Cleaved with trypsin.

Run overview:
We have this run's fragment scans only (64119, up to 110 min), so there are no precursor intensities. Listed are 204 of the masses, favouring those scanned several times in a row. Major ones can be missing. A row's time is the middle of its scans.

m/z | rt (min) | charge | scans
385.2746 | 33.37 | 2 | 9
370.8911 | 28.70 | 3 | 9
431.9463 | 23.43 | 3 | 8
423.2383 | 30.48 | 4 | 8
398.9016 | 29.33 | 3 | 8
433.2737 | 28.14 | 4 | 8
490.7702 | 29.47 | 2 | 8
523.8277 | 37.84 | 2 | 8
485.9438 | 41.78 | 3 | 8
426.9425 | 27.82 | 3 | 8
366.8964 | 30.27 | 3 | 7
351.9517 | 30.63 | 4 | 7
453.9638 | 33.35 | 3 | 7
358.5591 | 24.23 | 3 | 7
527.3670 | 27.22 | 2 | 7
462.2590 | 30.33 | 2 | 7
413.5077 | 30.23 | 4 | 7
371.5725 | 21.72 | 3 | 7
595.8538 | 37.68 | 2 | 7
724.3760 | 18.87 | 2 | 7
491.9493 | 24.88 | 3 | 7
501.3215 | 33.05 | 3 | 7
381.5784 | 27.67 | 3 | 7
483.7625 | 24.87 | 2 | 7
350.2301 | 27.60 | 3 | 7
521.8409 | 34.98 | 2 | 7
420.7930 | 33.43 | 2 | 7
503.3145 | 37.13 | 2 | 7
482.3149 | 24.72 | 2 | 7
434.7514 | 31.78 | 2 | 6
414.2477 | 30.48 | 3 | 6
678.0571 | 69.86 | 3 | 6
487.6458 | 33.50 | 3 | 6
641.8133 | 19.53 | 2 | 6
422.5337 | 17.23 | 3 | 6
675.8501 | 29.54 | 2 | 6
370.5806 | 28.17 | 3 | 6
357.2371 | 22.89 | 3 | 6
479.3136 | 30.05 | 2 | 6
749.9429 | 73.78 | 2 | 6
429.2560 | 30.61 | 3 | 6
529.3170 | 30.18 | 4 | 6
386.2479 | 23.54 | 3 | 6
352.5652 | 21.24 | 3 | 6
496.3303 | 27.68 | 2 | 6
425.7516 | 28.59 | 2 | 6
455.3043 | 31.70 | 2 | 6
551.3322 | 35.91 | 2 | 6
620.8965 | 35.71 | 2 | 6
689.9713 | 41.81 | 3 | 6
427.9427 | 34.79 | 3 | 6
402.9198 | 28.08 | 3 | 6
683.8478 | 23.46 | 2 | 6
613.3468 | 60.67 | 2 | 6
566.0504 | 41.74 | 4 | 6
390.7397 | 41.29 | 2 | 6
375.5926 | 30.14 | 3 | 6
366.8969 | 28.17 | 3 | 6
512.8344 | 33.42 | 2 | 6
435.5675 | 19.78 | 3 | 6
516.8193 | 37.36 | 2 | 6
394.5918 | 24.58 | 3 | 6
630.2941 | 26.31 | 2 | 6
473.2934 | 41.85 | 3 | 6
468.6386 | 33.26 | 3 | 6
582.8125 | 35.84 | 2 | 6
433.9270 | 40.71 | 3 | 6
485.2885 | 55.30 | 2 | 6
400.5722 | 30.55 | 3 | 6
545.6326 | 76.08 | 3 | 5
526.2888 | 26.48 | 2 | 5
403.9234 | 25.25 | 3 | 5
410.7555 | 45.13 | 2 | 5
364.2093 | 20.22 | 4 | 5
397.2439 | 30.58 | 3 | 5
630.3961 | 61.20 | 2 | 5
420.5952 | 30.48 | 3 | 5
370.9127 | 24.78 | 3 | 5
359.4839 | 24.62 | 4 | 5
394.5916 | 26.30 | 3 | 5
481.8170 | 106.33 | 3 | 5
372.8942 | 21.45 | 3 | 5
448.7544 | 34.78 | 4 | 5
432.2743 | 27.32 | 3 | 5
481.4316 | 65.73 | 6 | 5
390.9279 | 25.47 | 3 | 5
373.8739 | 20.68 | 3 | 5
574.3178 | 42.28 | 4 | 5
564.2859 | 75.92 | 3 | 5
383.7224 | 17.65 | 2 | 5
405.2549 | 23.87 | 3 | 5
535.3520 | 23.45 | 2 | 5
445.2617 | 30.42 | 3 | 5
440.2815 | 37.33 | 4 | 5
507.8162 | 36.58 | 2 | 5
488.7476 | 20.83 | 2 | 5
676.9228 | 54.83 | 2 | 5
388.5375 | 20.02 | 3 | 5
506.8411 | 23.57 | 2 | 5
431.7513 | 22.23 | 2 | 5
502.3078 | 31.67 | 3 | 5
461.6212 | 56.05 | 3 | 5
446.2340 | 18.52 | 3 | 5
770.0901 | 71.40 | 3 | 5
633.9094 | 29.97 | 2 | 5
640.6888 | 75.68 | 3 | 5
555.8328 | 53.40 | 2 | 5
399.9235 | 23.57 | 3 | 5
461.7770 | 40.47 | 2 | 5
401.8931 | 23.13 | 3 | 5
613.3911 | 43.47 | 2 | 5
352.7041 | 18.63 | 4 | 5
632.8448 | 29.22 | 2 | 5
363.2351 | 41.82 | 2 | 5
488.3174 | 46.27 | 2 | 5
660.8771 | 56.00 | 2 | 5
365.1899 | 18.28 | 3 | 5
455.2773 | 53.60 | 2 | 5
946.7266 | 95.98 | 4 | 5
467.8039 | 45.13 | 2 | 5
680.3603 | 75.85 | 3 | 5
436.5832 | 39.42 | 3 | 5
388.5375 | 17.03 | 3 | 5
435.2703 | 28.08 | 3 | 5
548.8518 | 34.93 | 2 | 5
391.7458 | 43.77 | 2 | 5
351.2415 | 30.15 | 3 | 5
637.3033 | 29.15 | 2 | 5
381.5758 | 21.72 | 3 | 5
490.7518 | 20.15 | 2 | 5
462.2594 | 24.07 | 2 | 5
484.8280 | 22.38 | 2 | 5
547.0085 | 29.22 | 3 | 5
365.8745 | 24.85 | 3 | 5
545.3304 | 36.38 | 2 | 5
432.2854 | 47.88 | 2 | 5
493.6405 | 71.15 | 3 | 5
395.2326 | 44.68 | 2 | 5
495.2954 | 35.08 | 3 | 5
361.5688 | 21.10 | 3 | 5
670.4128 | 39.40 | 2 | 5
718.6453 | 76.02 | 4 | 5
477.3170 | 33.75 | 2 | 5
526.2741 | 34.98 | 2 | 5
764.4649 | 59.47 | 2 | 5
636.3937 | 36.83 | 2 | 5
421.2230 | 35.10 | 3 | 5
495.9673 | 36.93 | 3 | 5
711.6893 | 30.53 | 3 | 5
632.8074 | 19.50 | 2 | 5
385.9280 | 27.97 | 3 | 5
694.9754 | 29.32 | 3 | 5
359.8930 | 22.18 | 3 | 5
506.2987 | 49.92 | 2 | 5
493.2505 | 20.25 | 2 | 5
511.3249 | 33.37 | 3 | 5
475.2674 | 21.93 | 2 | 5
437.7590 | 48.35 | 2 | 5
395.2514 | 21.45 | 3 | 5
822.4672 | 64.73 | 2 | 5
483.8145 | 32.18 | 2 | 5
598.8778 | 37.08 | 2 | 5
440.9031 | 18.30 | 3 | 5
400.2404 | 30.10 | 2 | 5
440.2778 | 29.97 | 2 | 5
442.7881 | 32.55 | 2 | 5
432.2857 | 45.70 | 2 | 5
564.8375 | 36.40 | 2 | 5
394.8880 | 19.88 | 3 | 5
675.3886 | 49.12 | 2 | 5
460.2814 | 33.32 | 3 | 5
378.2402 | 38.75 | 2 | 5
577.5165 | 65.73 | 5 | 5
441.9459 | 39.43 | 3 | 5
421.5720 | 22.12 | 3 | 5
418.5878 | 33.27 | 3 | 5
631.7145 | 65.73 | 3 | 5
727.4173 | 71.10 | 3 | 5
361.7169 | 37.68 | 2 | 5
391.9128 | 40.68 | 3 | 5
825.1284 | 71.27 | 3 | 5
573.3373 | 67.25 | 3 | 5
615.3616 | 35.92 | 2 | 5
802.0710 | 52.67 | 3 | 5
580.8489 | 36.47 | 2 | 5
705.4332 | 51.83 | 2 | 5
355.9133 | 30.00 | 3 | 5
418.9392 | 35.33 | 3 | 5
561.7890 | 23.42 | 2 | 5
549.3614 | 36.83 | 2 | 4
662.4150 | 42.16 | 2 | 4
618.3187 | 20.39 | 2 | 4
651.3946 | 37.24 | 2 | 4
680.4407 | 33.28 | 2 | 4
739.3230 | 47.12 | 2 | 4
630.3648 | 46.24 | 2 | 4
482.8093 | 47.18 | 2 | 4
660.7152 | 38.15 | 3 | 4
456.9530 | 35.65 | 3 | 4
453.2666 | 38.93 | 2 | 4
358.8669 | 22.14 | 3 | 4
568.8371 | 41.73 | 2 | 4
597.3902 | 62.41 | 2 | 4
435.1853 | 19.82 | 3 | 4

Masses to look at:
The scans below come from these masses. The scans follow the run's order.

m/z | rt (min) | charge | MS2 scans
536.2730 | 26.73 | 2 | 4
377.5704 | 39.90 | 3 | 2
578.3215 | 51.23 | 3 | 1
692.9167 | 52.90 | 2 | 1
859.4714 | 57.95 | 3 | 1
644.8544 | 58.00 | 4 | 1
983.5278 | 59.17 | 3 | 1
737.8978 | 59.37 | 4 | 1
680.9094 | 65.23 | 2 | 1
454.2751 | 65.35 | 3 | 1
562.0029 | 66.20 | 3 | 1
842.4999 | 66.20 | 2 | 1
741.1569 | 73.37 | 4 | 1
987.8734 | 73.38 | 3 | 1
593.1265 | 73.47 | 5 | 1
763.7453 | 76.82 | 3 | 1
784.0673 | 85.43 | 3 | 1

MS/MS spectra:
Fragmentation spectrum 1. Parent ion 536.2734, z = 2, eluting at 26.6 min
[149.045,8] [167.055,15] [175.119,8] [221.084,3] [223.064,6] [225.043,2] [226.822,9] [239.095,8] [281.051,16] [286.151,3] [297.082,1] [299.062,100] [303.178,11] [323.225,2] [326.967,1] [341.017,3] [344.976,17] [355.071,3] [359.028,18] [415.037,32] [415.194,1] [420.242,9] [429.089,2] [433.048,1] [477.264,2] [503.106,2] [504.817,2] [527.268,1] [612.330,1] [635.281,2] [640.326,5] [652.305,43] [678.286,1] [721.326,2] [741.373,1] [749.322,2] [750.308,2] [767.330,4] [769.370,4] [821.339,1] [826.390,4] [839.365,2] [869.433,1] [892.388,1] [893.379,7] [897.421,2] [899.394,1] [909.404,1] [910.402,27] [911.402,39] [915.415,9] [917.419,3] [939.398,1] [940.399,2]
Potential peptides:
1) [TMTpro]-N[Deamidated]GYEGAR 0.99
Peak assignments: 175.12 y1 | 286.15 y3-NH3 | 303.18 y3 | 415.19 y4-NH3 | 420.24 b1 | 477.26 b2 | 527.27 p-H2O++ | 612.33 a3 | 635.28 y6-NH3 | 640.33 b3 | 652.31 y6 | 741.37 a4 | 769.37 b4 | 826.39 b5 | 869.43 a6 | 897.42 b6

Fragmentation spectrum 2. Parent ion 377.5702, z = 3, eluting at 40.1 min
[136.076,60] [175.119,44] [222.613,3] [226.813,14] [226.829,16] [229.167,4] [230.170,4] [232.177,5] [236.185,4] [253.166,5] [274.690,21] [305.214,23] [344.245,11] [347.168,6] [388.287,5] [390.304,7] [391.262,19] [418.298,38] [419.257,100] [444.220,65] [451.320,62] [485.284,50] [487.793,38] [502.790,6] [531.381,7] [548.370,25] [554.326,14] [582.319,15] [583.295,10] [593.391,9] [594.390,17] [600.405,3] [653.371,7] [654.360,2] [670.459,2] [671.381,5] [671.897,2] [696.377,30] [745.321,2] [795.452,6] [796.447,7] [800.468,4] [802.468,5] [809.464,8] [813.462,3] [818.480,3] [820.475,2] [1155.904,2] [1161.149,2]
Potential peptides:
1) [TMTpro]-LIRPGDR 0.95
Peak assignments: 175.12 y1 | 222.61 y4++ | 305.21 intact tag | 344.25 b3++ | 347.17 y3 | 390.30 a1 | 418.30 b1 | 444.22 y4 | 531.38 b2 | 583.30 y5-NH3 | 670.46 b3-NH3 | 696.38 y6-NH3

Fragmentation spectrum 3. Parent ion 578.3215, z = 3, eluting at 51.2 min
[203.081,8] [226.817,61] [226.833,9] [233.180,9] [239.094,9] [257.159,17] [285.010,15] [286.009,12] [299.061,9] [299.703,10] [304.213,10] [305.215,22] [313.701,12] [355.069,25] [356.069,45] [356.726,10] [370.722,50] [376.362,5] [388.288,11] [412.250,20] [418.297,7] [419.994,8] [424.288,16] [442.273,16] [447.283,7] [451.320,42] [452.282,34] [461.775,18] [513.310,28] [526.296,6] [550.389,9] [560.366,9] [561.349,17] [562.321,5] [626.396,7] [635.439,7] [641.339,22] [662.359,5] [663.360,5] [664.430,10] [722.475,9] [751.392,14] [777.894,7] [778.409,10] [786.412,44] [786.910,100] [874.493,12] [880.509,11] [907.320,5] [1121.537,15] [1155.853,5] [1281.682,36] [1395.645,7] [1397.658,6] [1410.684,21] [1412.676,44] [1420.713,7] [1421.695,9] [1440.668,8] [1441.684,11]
Potential peptides: no peptide assigned

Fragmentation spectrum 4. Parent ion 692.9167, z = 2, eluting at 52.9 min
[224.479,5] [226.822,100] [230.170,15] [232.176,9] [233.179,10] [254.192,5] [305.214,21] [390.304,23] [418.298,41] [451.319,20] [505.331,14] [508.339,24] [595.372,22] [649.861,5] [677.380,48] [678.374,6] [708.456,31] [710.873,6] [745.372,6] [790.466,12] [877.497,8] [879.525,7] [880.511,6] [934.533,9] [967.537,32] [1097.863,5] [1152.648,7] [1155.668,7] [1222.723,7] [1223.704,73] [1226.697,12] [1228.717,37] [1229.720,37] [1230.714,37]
Potential peptides:
1) [TMTpro]-ISGDISGK[TMTpro] 0.99
Peak assignments: 305.21 intact tag | 390.30 a1 | 418.30 b1 | 451.32 y1 | 505.33 b2 | 508.34 y2 | 595.37 y3 | 677.38 b4 | 708.46 y4 | 790.47 b5 | 877.50 b6 | 880.51 y6 | 967.54 y7

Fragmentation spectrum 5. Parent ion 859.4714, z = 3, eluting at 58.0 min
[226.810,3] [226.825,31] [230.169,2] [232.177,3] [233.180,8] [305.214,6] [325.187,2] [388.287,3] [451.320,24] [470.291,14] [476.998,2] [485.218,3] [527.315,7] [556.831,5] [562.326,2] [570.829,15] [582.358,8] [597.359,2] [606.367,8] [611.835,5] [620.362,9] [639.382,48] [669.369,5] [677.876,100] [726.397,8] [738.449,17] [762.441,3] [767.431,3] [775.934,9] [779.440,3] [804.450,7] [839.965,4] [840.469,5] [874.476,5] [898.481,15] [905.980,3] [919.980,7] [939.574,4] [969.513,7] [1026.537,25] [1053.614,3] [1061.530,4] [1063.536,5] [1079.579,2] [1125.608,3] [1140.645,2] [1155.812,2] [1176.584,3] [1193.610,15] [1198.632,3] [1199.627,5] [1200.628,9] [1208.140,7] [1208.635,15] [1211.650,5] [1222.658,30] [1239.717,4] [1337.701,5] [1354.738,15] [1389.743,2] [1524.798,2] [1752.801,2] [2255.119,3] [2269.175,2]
Potential peptides:
1) [TMTpro]-SK[TMTpro]DNSVDPVGAC[Carbamidomethyl]VGMK[TMTpro] 0.99
Peak assignments: 305.21 intact tag | 325.19 int(PVGA) | 451.32 y1 | 470.29 b3++ | 485.22 int(PVGAC[Carbamidomethyl]) | 527.32 b4++ | 570.83 b5++ | 582.36 y2 | 611.84 y9++ | 620.36 b6++ | 639.38 y3 | 669.37 b7-NH3++ | 677.88 b7++ | 726.40 b8++ | 738.45 y4 | 775.93 b9++ | 804.45 b10++ | 839.97 b11++ | 840.47 b11++ isotope | 898.48 y5 | 919.98 b12++ | 939.57 b3 | 969.51 y6 | 1026.54 y7 | 1053.61 b4 | 1063.54 b15++ | 1125.61 y8 | 1140.65 b5 | 1222.66 y9 | 1239.72 b6 | 1354.74 b7

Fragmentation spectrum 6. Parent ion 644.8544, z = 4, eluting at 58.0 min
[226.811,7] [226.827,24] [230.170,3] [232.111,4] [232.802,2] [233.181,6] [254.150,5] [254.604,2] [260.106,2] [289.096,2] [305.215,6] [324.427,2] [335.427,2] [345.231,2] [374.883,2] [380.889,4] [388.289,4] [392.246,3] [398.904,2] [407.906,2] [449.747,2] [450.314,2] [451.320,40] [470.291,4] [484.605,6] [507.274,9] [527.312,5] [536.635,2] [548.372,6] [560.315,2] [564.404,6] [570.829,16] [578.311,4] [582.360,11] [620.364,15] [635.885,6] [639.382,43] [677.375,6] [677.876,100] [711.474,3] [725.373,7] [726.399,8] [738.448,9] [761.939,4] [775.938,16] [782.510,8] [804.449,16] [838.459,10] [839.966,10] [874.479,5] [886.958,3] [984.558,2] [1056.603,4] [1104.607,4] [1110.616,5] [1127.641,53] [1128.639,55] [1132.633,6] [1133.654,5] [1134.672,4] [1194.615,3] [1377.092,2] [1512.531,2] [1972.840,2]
The same neutral mass as scan 5, in a different charge state and at about the same time. Shared peaks include that scan's b8++, b9++, b10++, b11++, y1, y2, y3 and y4.
Potential peptides:
1) [TMTpro]-SK[TMTpro]DNSVDPVGAC[Carbamidomethyl]VGMK[TMTpro] 0.99
Peak assignments: 232.11 int(C[Carbamidomethyl]V-CO) | 254.15 int(PVG) | 260.11 int(C[Carbamidomethyl]V) | 289.10 int(GAC[Carbamidomethyl]) | 305.22 intact tag | 392.25 b1 | 449.75 y5++ | 451.32 y1 | 470.29 b3++ | 527.31 b4++ | 570.83 b5++ | 582.36 y2 | 620.36 b6++ | 639.38 y3 | 677.88 b7++ | 726.40 b8++ | 738.45 y4 | 775.94 b9++ | 804.45 b10++ | 839.97 b11++

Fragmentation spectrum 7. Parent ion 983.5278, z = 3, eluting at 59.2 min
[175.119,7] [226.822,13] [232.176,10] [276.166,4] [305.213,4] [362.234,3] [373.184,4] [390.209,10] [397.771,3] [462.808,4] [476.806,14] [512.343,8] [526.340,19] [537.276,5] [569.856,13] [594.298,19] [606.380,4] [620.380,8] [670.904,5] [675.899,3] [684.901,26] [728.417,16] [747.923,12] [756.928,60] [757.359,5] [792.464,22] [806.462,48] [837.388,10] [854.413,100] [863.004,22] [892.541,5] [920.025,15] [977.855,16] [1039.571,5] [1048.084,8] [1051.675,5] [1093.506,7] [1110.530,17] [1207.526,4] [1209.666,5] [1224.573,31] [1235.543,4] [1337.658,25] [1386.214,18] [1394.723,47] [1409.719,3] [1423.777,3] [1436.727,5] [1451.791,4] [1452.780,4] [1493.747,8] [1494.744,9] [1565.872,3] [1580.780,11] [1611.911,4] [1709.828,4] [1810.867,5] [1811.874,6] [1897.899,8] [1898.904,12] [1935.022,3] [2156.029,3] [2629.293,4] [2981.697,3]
Potential peptides:
1) [TMTpro]-GK[TMTpro]GTVSTESGVLNQQPYGFNTR 0.99
Peak assignments: 175.12 y1 | 276.17 y2 | 305.21 intact tag | 362.23 b1 | 373.18 y3-NH3 | 390.21 y3 | 397.77 b2++ | 476.81 b4++ | 526.34 b5++ | 537.28 y4 | 569.86 b6++ | 594.30 y5 | 620.38 b7++ | 675.90 b8-H2O++ | 684.90 b8++ | 728.42 b9++ | 747.92 b10-H2O++ | 756.93 b10++ | 757.36 y6 | 806.46 b11++ | 837.39 y7-NH3 | 854.41 y7 | 863.00 b12++ | 920.03 b13++ | 977.86 p-NH3+++ | 1039.57 b15-NH3++ | 1048.08 b15++ | 1051.68 b5 | 1093.51 y9-NH3 | 1110.53 y9 | 1224.57 y10 | 1337.66 y11 | 1436.73 y12 | 1493.75 y13 | 1494.74 y13 isotope | 1580.78 y14 | 1611.91 b11 | 1709.83 y15 | 1810.87 y16 | 1811.87 y16 isotope | 1897.90 y17 | 1898.90 y17 isotope

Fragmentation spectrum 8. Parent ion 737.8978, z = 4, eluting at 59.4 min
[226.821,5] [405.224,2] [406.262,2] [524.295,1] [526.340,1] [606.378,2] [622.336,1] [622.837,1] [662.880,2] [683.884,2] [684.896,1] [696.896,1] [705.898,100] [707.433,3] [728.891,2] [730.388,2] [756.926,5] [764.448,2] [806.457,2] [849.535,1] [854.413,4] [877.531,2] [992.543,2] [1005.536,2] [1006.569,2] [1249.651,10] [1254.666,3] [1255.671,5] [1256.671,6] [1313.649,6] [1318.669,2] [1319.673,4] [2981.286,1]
Same neutral mass as scan 7, in a different charge state and at about the same time. The peaks in common include scan 7's b5++, b8++, b10++, b11++ and y7.
Potential peptides:
1) [TMTpro]-GK[TMTpro]GTVSTESGVLNQQPYGFNTR 0.60
2) something else 0.40
Peak assignments: 526.34 b5++ | 684.90 b8++ | 756.93 b10++ | 806.46 b11++ | 854.41 y7

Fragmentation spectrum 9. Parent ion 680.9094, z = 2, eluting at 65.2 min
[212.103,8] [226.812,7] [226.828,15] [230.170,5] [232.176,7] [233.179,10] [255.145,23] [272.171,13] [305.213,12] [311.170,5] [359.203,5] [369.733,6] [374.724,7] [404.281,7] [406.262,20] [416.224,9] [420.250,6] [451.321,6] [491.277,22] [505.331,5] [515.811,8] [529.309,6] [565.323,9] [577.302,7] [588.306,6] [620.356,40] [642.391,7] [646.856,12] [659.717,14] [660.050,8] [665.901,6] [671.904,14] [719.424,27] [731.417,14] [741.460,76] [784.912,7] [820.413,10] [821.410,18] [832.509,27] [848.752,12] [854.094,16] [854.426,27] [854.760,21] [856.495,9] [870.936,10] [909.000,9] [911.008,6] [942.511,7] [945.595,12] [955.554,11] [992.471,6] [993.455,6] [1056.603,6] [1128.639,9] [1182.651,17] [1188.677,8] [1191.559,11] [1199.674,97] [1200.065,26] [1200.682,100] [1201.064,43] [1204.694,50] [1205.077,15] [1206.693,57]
Potential peptides:
1) [TMTpro]-TVDVLIGSPR 0.99
Peak assignments: 255.15 y2-NH3 | 272.17 y2 | 305.21 intact tag | 359.20 y3 | 406.26 b1 | 416.22 y4 | 505.33 b2 | 529.31 y5 | 620.36 b3 | 642.39 y6 | 671.90 p-H2O++ | 719.42 b4 | 741.46 y7 | 832.51 b5 | 856.50 y8 | 945.60 b6 | 955.55 y9

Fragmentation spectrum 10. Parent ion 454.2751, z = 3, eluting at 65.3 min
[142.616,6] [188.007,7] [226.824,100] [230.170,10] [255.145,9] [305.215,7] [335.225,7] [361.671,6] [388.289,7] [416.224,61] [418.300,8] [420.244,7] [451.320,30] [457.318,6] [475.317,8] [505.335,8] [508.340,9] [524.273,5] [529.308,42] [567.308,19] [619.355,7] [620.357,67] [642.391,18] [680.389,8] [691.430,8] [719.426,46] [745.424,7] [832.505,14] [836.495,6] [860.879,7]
Same neutral mass as scan 9, at another charge and at about the same time. The peaks in common include scan 9's b2, b3, b4, b5, y4, y5 and y6.
Potential peptides:
1) [TMTpro]-TVDVLIGSPR 0.99
Peak assignments: 255.15 y2-NH3 | 305.22 intact tag | 416.22 y4 | 505.34 b2 | 529.31 y5 | 620.36 b3 | 642.39 y6 | 691.43 a4 | 719.43 b4 | 832.51 b5

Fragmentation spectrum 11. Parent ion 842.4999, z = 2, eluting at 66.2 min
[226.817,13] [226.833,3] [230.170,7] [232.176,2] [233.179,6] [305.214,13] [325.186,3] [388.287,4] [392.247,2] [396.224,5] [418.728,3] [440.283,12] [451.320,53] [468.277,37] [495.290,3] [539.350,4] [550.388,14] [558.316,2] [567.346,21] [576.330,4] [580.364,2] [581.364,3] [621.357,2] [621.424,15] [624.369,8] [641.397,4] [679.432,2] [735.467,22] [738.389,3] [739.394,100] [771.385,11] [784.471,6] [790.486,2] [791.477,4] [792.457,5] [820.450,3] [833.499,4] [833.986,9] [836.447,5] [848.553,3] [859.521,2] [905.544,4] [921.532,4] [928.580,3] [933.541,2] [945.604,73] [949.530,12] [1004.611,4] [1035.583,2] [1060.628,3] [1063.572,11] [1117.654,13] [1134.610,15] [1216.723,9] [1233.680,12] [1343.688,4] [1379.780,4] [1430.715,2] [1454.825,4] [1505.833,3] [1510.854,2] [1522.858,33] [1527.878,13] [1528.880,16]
Potential peptides:
1) [TMTpro]-YVGDPINAVK[TMTpro] 0.99
Peak assignments: 305.21 intact tag | 325.19 int(PIN) | 396.22 int(PINA) | 440.28 a1 | 451.32 y1 | 468.28 b1 | 495.29 int(PINAV) | 539.35 a2 | 550.39 y2 | 567.35 b2 | 621.42 y3 | 624.37 b3 | 735.47 y4 | 739.39 b4 | 833.50 p-H2O++ | 833.99 p-NH3++ | 836.45 b5 | 848.55 y5 | 921.53 a6 | 928.58 y6-NH3 | 945.60 y6 | 949.53 b6 | 1035.58 a7 | 1060.63 y7 | 1063.57 b7 | 1117.65 y8 | 1134.61 b8 | 1216.72 y9 | 1233.68 b9

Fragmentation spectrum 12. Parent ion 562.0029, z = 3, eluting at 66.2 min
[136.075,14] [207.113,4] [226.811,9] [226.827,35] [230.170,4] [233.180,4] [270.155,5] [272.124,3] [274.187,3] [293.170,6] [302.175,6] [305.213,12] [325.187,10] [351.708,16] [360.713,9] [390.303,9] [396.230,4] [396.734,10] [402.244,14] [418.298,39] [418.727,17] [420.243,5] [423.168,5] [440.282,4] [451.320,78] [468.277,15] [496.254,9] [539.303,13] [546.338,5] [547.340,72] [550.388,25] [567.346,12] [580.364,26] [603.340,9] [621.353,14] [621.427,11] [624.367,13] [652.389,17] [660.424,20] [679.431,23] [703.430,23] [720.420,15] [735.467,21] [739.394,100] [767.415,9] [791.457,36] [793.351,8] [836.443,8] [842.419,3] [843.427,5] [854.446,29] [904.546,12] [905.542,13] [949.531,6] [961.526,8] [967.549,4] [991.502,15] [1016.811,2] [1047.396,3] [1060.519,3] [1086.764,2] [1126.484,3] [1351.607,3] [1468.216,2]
Same neutral mass as scan 11, at another charge and at about the same time. The peaks in common include scan 11's b3, b4, b5, b6, y1, y2, y3 and y4.
Potential peptides:
1) [TMTpro]-YVGDPINAVK[TMTpro] 0.99
Peak assignments: 136.08 immonium Y | 272.12 int(VGD) | 305.21 intact tag | 325.19 int(PIN) | 440.28 a1 | 451.32 y1 | 468.28 b1 | 550.39 y2 | 567.35 b2 | 621.43 y3 | 624.37 b3 | 735.47 y4 | 739.39 b4 | 836.44 b5 | 949.53 b6
Apparently also in the isolation window: [TMTpro]-QSTVALVVEK[TMTpro], 3+, precursor 561.35. Ions: 580.36 y2 | 621.35 b3 | 679.43 y3 | 720.42 b4 | 791.46 b5 | 904.55 b6

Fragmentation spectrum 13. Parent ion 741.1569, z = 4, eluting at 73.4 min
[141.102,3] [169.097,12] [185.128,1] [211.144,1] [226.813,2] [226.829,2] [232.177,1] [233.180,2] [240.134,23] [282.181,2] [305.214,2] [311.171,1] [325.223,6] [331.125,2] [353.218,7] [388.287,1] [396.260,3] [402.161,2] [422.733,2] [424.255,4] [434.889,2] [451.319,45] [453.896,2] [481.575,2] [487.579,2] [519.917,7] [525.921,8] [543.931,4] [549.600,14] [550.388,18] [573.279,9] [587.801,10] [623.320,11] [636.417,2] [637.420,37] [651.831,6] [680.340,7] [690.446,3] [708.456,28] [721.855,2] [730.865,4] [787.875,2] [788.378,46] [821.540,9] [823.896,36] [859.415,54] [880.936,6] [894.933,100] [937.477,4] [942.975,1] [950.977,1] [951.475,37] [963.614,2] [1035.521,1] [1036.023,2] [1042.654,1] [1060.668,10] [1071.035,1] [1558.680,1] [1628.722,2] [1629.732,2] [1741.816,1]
Potential peptides:
1) [TMTpro]-GGGRPDMAQAGGTDAAALPAALASVK[TMTpro] 0.99
Peak assignments: 141.10 int(PA-CO) | 169.10 int(PA) | 185.13 int(AL) | 211.14 int(LP) | 240.13 int(PAA) | 282.18 int(ALP) | 305.21 intact tag | 331.13 int(GGTD) | 353.22 int(AALP) | 422.73 b6++ | 424.26 int(PAALA) | 451.32 y1 | 550.39 y2 | 587.80 b9++ | 623.32 b10++ | 637.42 y3 | 651.83 b11++ | 680.34 b12++ | 690.45 y4-H2O | 708.46 y4 | 721.86 b13-H2O++ | 730.87 b13++ | 788.38 b14++ | 821.54 y5 | 823.90 b15++ | 859.42 b16++ | 894.93 b17++ | 951.48 b18++ | 963.61 y7 | 1035.52 b20++ | 1036.02 b20++ isotope | 1042.65 y8-H2O | 1060.67 y8 | 1071.04 b21++

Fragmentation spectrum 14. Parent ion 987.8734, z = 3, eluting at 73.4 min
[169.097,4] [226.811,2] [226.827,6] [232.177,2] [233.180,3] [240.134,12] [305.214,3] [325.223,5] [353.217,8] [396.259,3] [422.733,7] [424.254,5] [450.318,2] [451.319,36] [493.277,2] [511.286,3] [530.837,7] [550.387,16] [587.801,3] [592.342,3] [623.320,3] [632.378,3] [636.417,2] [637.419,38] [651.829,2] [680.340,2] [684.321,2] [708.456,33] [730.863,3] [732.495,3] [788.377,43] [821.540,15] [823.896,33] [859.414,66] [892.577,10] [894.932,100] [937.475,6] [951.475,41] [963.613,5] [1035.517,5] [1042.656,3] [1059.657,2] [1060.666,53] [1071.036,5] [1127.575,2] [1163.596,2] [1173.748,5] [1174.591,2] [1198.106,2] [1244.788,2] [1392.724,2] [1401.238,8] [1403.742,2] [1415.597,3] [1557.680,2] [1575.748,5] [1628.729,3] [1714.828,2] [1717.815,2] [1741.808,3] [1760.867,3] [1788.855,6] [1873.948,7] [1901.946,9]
The same neutral mass as scan 13, at another charge and at about the same time. Recurring here: scan 13's b21++, y1, y2, y3, y4, y5, y7 and y8.
Potential peptides:
1) [TMTpro]-GGGRPDMAQAGGTDAAALPAALASVK[TMTpro] 0.99
Peak assignments: 169.10 int(PA) | 240.13 int(PAA) | 305.21 intact tag | 353.22 int(AALP) | 422.73 b6++ | 424.25 int(PAALA) | 451.32 y1 | 511.29 int(PAALAS) | 530.84 y8++ | 550.39 y2 | 587.80 b9++ | 623.32 b10++ | 632.38 b4 | 637.42 y3 | 651.83 b11++ | 680.34 b12++ | 708.46 y4 | 730.86 b13++ | 788.38 b14++ | 821.54 y5 | 823.90 b15++ | 859.41 b16++ | 892.58 y6 | 894.93 b17++ | 951.48 b18++ | 963.61 y7 | 1035.52 b20++ | 1042.66 y8-H2O | 1060.67 y8 | 1071.04 b21++ | 1127.58 b22++ | 1173.75 y9 | 1174.59 b9 | 1198.11 b24-NH3++ | 1244.79 y10 | 1575.75 b14 | 1717.82 b16 | 1760.87 a17 | 1788.86 b17 | 1873.95 a18 | 1901.95 b18

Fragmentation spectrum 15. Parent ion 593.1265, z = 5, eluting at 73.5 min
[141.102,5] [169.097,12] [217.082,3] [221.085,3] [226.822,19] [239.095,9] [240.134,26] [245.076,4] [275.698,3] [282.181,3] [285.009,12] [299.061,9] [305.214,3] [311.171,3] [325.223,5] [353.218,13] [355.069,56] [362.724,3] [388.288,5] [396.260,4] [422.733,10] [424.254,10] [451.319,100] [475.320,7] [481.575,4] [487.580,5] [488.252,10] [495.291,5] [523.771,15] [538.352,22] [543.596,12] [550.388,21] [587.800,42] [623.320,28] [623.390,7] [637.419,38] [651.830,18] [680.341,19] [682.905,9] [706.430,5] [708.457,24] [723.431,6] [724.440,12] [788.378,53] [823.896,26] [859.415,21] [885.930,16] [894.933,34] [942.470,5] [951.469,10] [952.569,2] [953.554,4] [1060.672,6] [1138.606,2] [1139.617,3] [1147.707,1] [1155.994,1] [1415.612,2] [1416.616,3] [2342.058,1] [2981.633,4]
The same neutral mass as scan 14, at another charge and at about the same time. The peaks in common include scan 14's b16++, b17++, b18++, y1, y2, y3, y4 and y8.
Potential peptides:
1) [TMTpro]-GGGRPDMAQAGGTDAAALPAALASVK[TMTpro] 0.99
Peak assignments: 141.10 int(PA-CO) | 169.10 int(PA) | 217.08 int(TD) | 240.13 int(PAA) | 275.70 y2++ | 282.18 int(ALP) | 305.21 intact tag | 353.22 int(AALP) | 422.73 b6++ | 424.25 int(PAALA) | 451.32 y1 | 488.25 b7++ | 523.77 b8++ | 550.39 y2 | 587.80 b9++ | 623.32 b10++ | 637.42 y3 | 651.83 b11++ | 680.34 b12++ | 708.46 y4 | 788.38 b14++ | 823.90 b15++ | 859.42 b16++ | 885.93 b17-H2O++ | 894.93 b17++ | 942.47 b18-H2O++ | 951.47 b18++ | 1060.67 y8

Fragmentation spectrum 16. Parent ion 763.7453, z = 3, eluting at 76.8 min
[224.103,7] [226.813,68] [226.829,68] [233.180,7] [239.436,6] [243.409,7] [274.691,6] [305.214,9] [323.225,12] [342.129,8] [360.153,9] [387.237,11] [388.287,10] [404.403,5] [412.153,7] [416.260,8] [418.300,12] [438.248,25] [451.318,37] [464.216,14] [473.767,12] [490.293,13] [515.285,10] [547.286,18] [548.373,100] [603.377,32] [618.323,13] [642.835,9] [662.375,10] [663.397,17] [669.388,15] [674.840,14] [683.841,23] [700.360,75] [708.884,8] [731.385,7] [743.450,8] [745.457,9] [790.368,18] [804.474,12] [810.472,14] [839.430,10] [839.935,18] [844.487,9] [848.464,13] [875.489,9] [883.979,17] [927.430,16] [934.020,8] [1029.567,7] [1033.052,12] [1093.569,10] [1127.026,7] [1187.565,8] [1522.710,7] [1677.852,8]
Potential peptides:
1) [TMTpro]-RVEADAM[Oxidation]WSLFDPK[TMTpro] 0.99
Peak assignments: 274.69 y2++ | 305.21 intact tag | 360.15 int(FDP) | 438.25 b5++ | 451.32 y1 | 473.77 b6++ | 547.29 b7++ | 548.37 y2 | 663.40 y3 | 674.84 b9-H2O++ | 683.84 b9++ | 731.39 b10-H2O++ | 743.45 b4-NH3 | 810.47 y4 | 875.49 b5 | 1029.57 b7-CH4SO | 1093.57 b7 | 1677.85 b12-CH4SO

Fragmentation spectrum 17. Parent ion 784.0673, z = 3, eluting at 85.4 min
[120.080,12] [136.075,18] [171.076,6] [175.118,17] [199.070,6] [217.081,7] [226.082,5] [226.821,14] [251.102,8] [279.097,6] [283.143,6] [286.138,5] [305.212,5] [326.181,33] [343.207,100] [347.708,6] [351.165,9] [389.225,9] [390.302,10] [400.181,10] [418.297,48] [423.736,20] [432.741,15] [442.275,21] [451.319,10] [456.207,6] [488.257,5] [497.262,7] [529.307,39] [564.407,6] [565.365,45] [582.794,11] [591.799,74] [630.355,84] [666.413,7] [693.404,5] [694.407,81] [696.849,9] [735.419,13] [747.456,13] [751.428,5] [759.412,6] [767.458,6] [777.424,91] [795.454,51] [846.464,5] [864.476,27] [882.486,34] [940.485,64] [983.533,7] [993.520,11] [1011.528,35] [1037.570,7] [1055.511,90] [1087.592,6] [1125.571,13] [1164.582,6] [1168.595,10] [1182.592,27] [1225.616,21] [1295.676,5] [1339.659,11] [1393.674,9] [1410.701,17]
Potential peptides:
1) [TMTpro]-LFETSENGLDYFTSVPAR 0.99
Peak assignments: 120.08 immonium F | 136.08 immonium Y | 175.12 y1 | 199.07 int(SE-H2O) | 217.08 int(SE) | 251.10 int(DY-CO) | 279.10 int(DY) | 286.14 int(GLD) | 305.21 intact tag | 326.18 y3-NH3 | 343.21 y3 | 390.30 a1 | 400.18 int(NGLD) | 418.30 b1 | 442.28 y4 | 529.31 y5 | 565.37 b2 | 630.36 y6 | 666.41 a3 | 694.41 b3 | 759.41 y7-H2O | 767.46 a4 | 777.42 y7 | 795.45 b4 | 864.48 b5-H2O | 882.49 b5 | 940.49 y8 | 983.53 a6 | 993.52 b6-H2O | 1011.53 b6 | 1055.51 y9 | 1125.57 b7 | 1164.58 b8-H2O | 1168.60 y10 | 1182.59 b8 | 1225.62 y11 | 1295.68 b9 | 1339.66 y12 | 1393.67 b10-NH3 | 1410.70 b10

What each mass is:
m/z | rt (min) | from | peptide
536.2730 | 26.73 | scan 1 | [TMTpro]-N[Deamidated]GYEGAR
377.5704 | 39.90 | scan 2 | [TMTpro]-LIRPGDR
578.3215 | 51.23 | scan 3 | no label
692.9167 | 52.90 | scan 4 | [TMTpro]-ISGDISGK[TMTpro]
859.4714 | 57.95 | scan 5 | [TMTpro]-SK[TMTpro]DNSVDPVGAC[Carbamidomethyl]VGMK[TMTpro]
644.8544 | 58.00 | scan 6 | [TMTpro]-SK[TMTpro]DNSVDPVGAC[Carbamidomethyl]VGMK[TMTpro]
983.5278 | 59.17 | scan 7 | [TMTpro]-GK[TMTpro]GTVSTESGVLNQQPYGFNTR
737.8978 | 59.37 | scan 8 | [TMTpro]-GK[TMTpro]GTVSTESGVLNQQPYGFNTR (uncertain)
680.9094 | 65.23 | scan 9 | [TMTpro]-TVDVLIGSPR
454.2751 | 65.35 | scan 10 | [TMTpro]-TVDVLIGSPR
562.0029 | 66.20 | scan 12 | [TMTpro]-YVGDPINAVK[TMTpro]
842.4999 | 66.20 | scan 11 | [TMTpro]-YVGDPINAVK[TMTpro]
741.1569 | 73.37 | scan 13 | [TMTpro]-GGGRPDMAQAGGTDAAALPAALASVK[TMTpro]
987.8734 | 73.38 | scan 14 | [TMTpro]-GGGRPDMAQAGGTDAAALPAALASVK[TMTpro]
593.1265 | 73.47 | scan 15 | [TMTpro]-GGGRPDMAQAGGTDAAALPAALASVK[TMTpro]
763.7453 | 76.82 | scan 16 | [TMTpro]-RVEADAM[Oxidation]WSLFDPK[TMTpro]
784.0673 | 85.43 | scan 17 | [TMTpro]-LFETSENGLDYFTSVPAR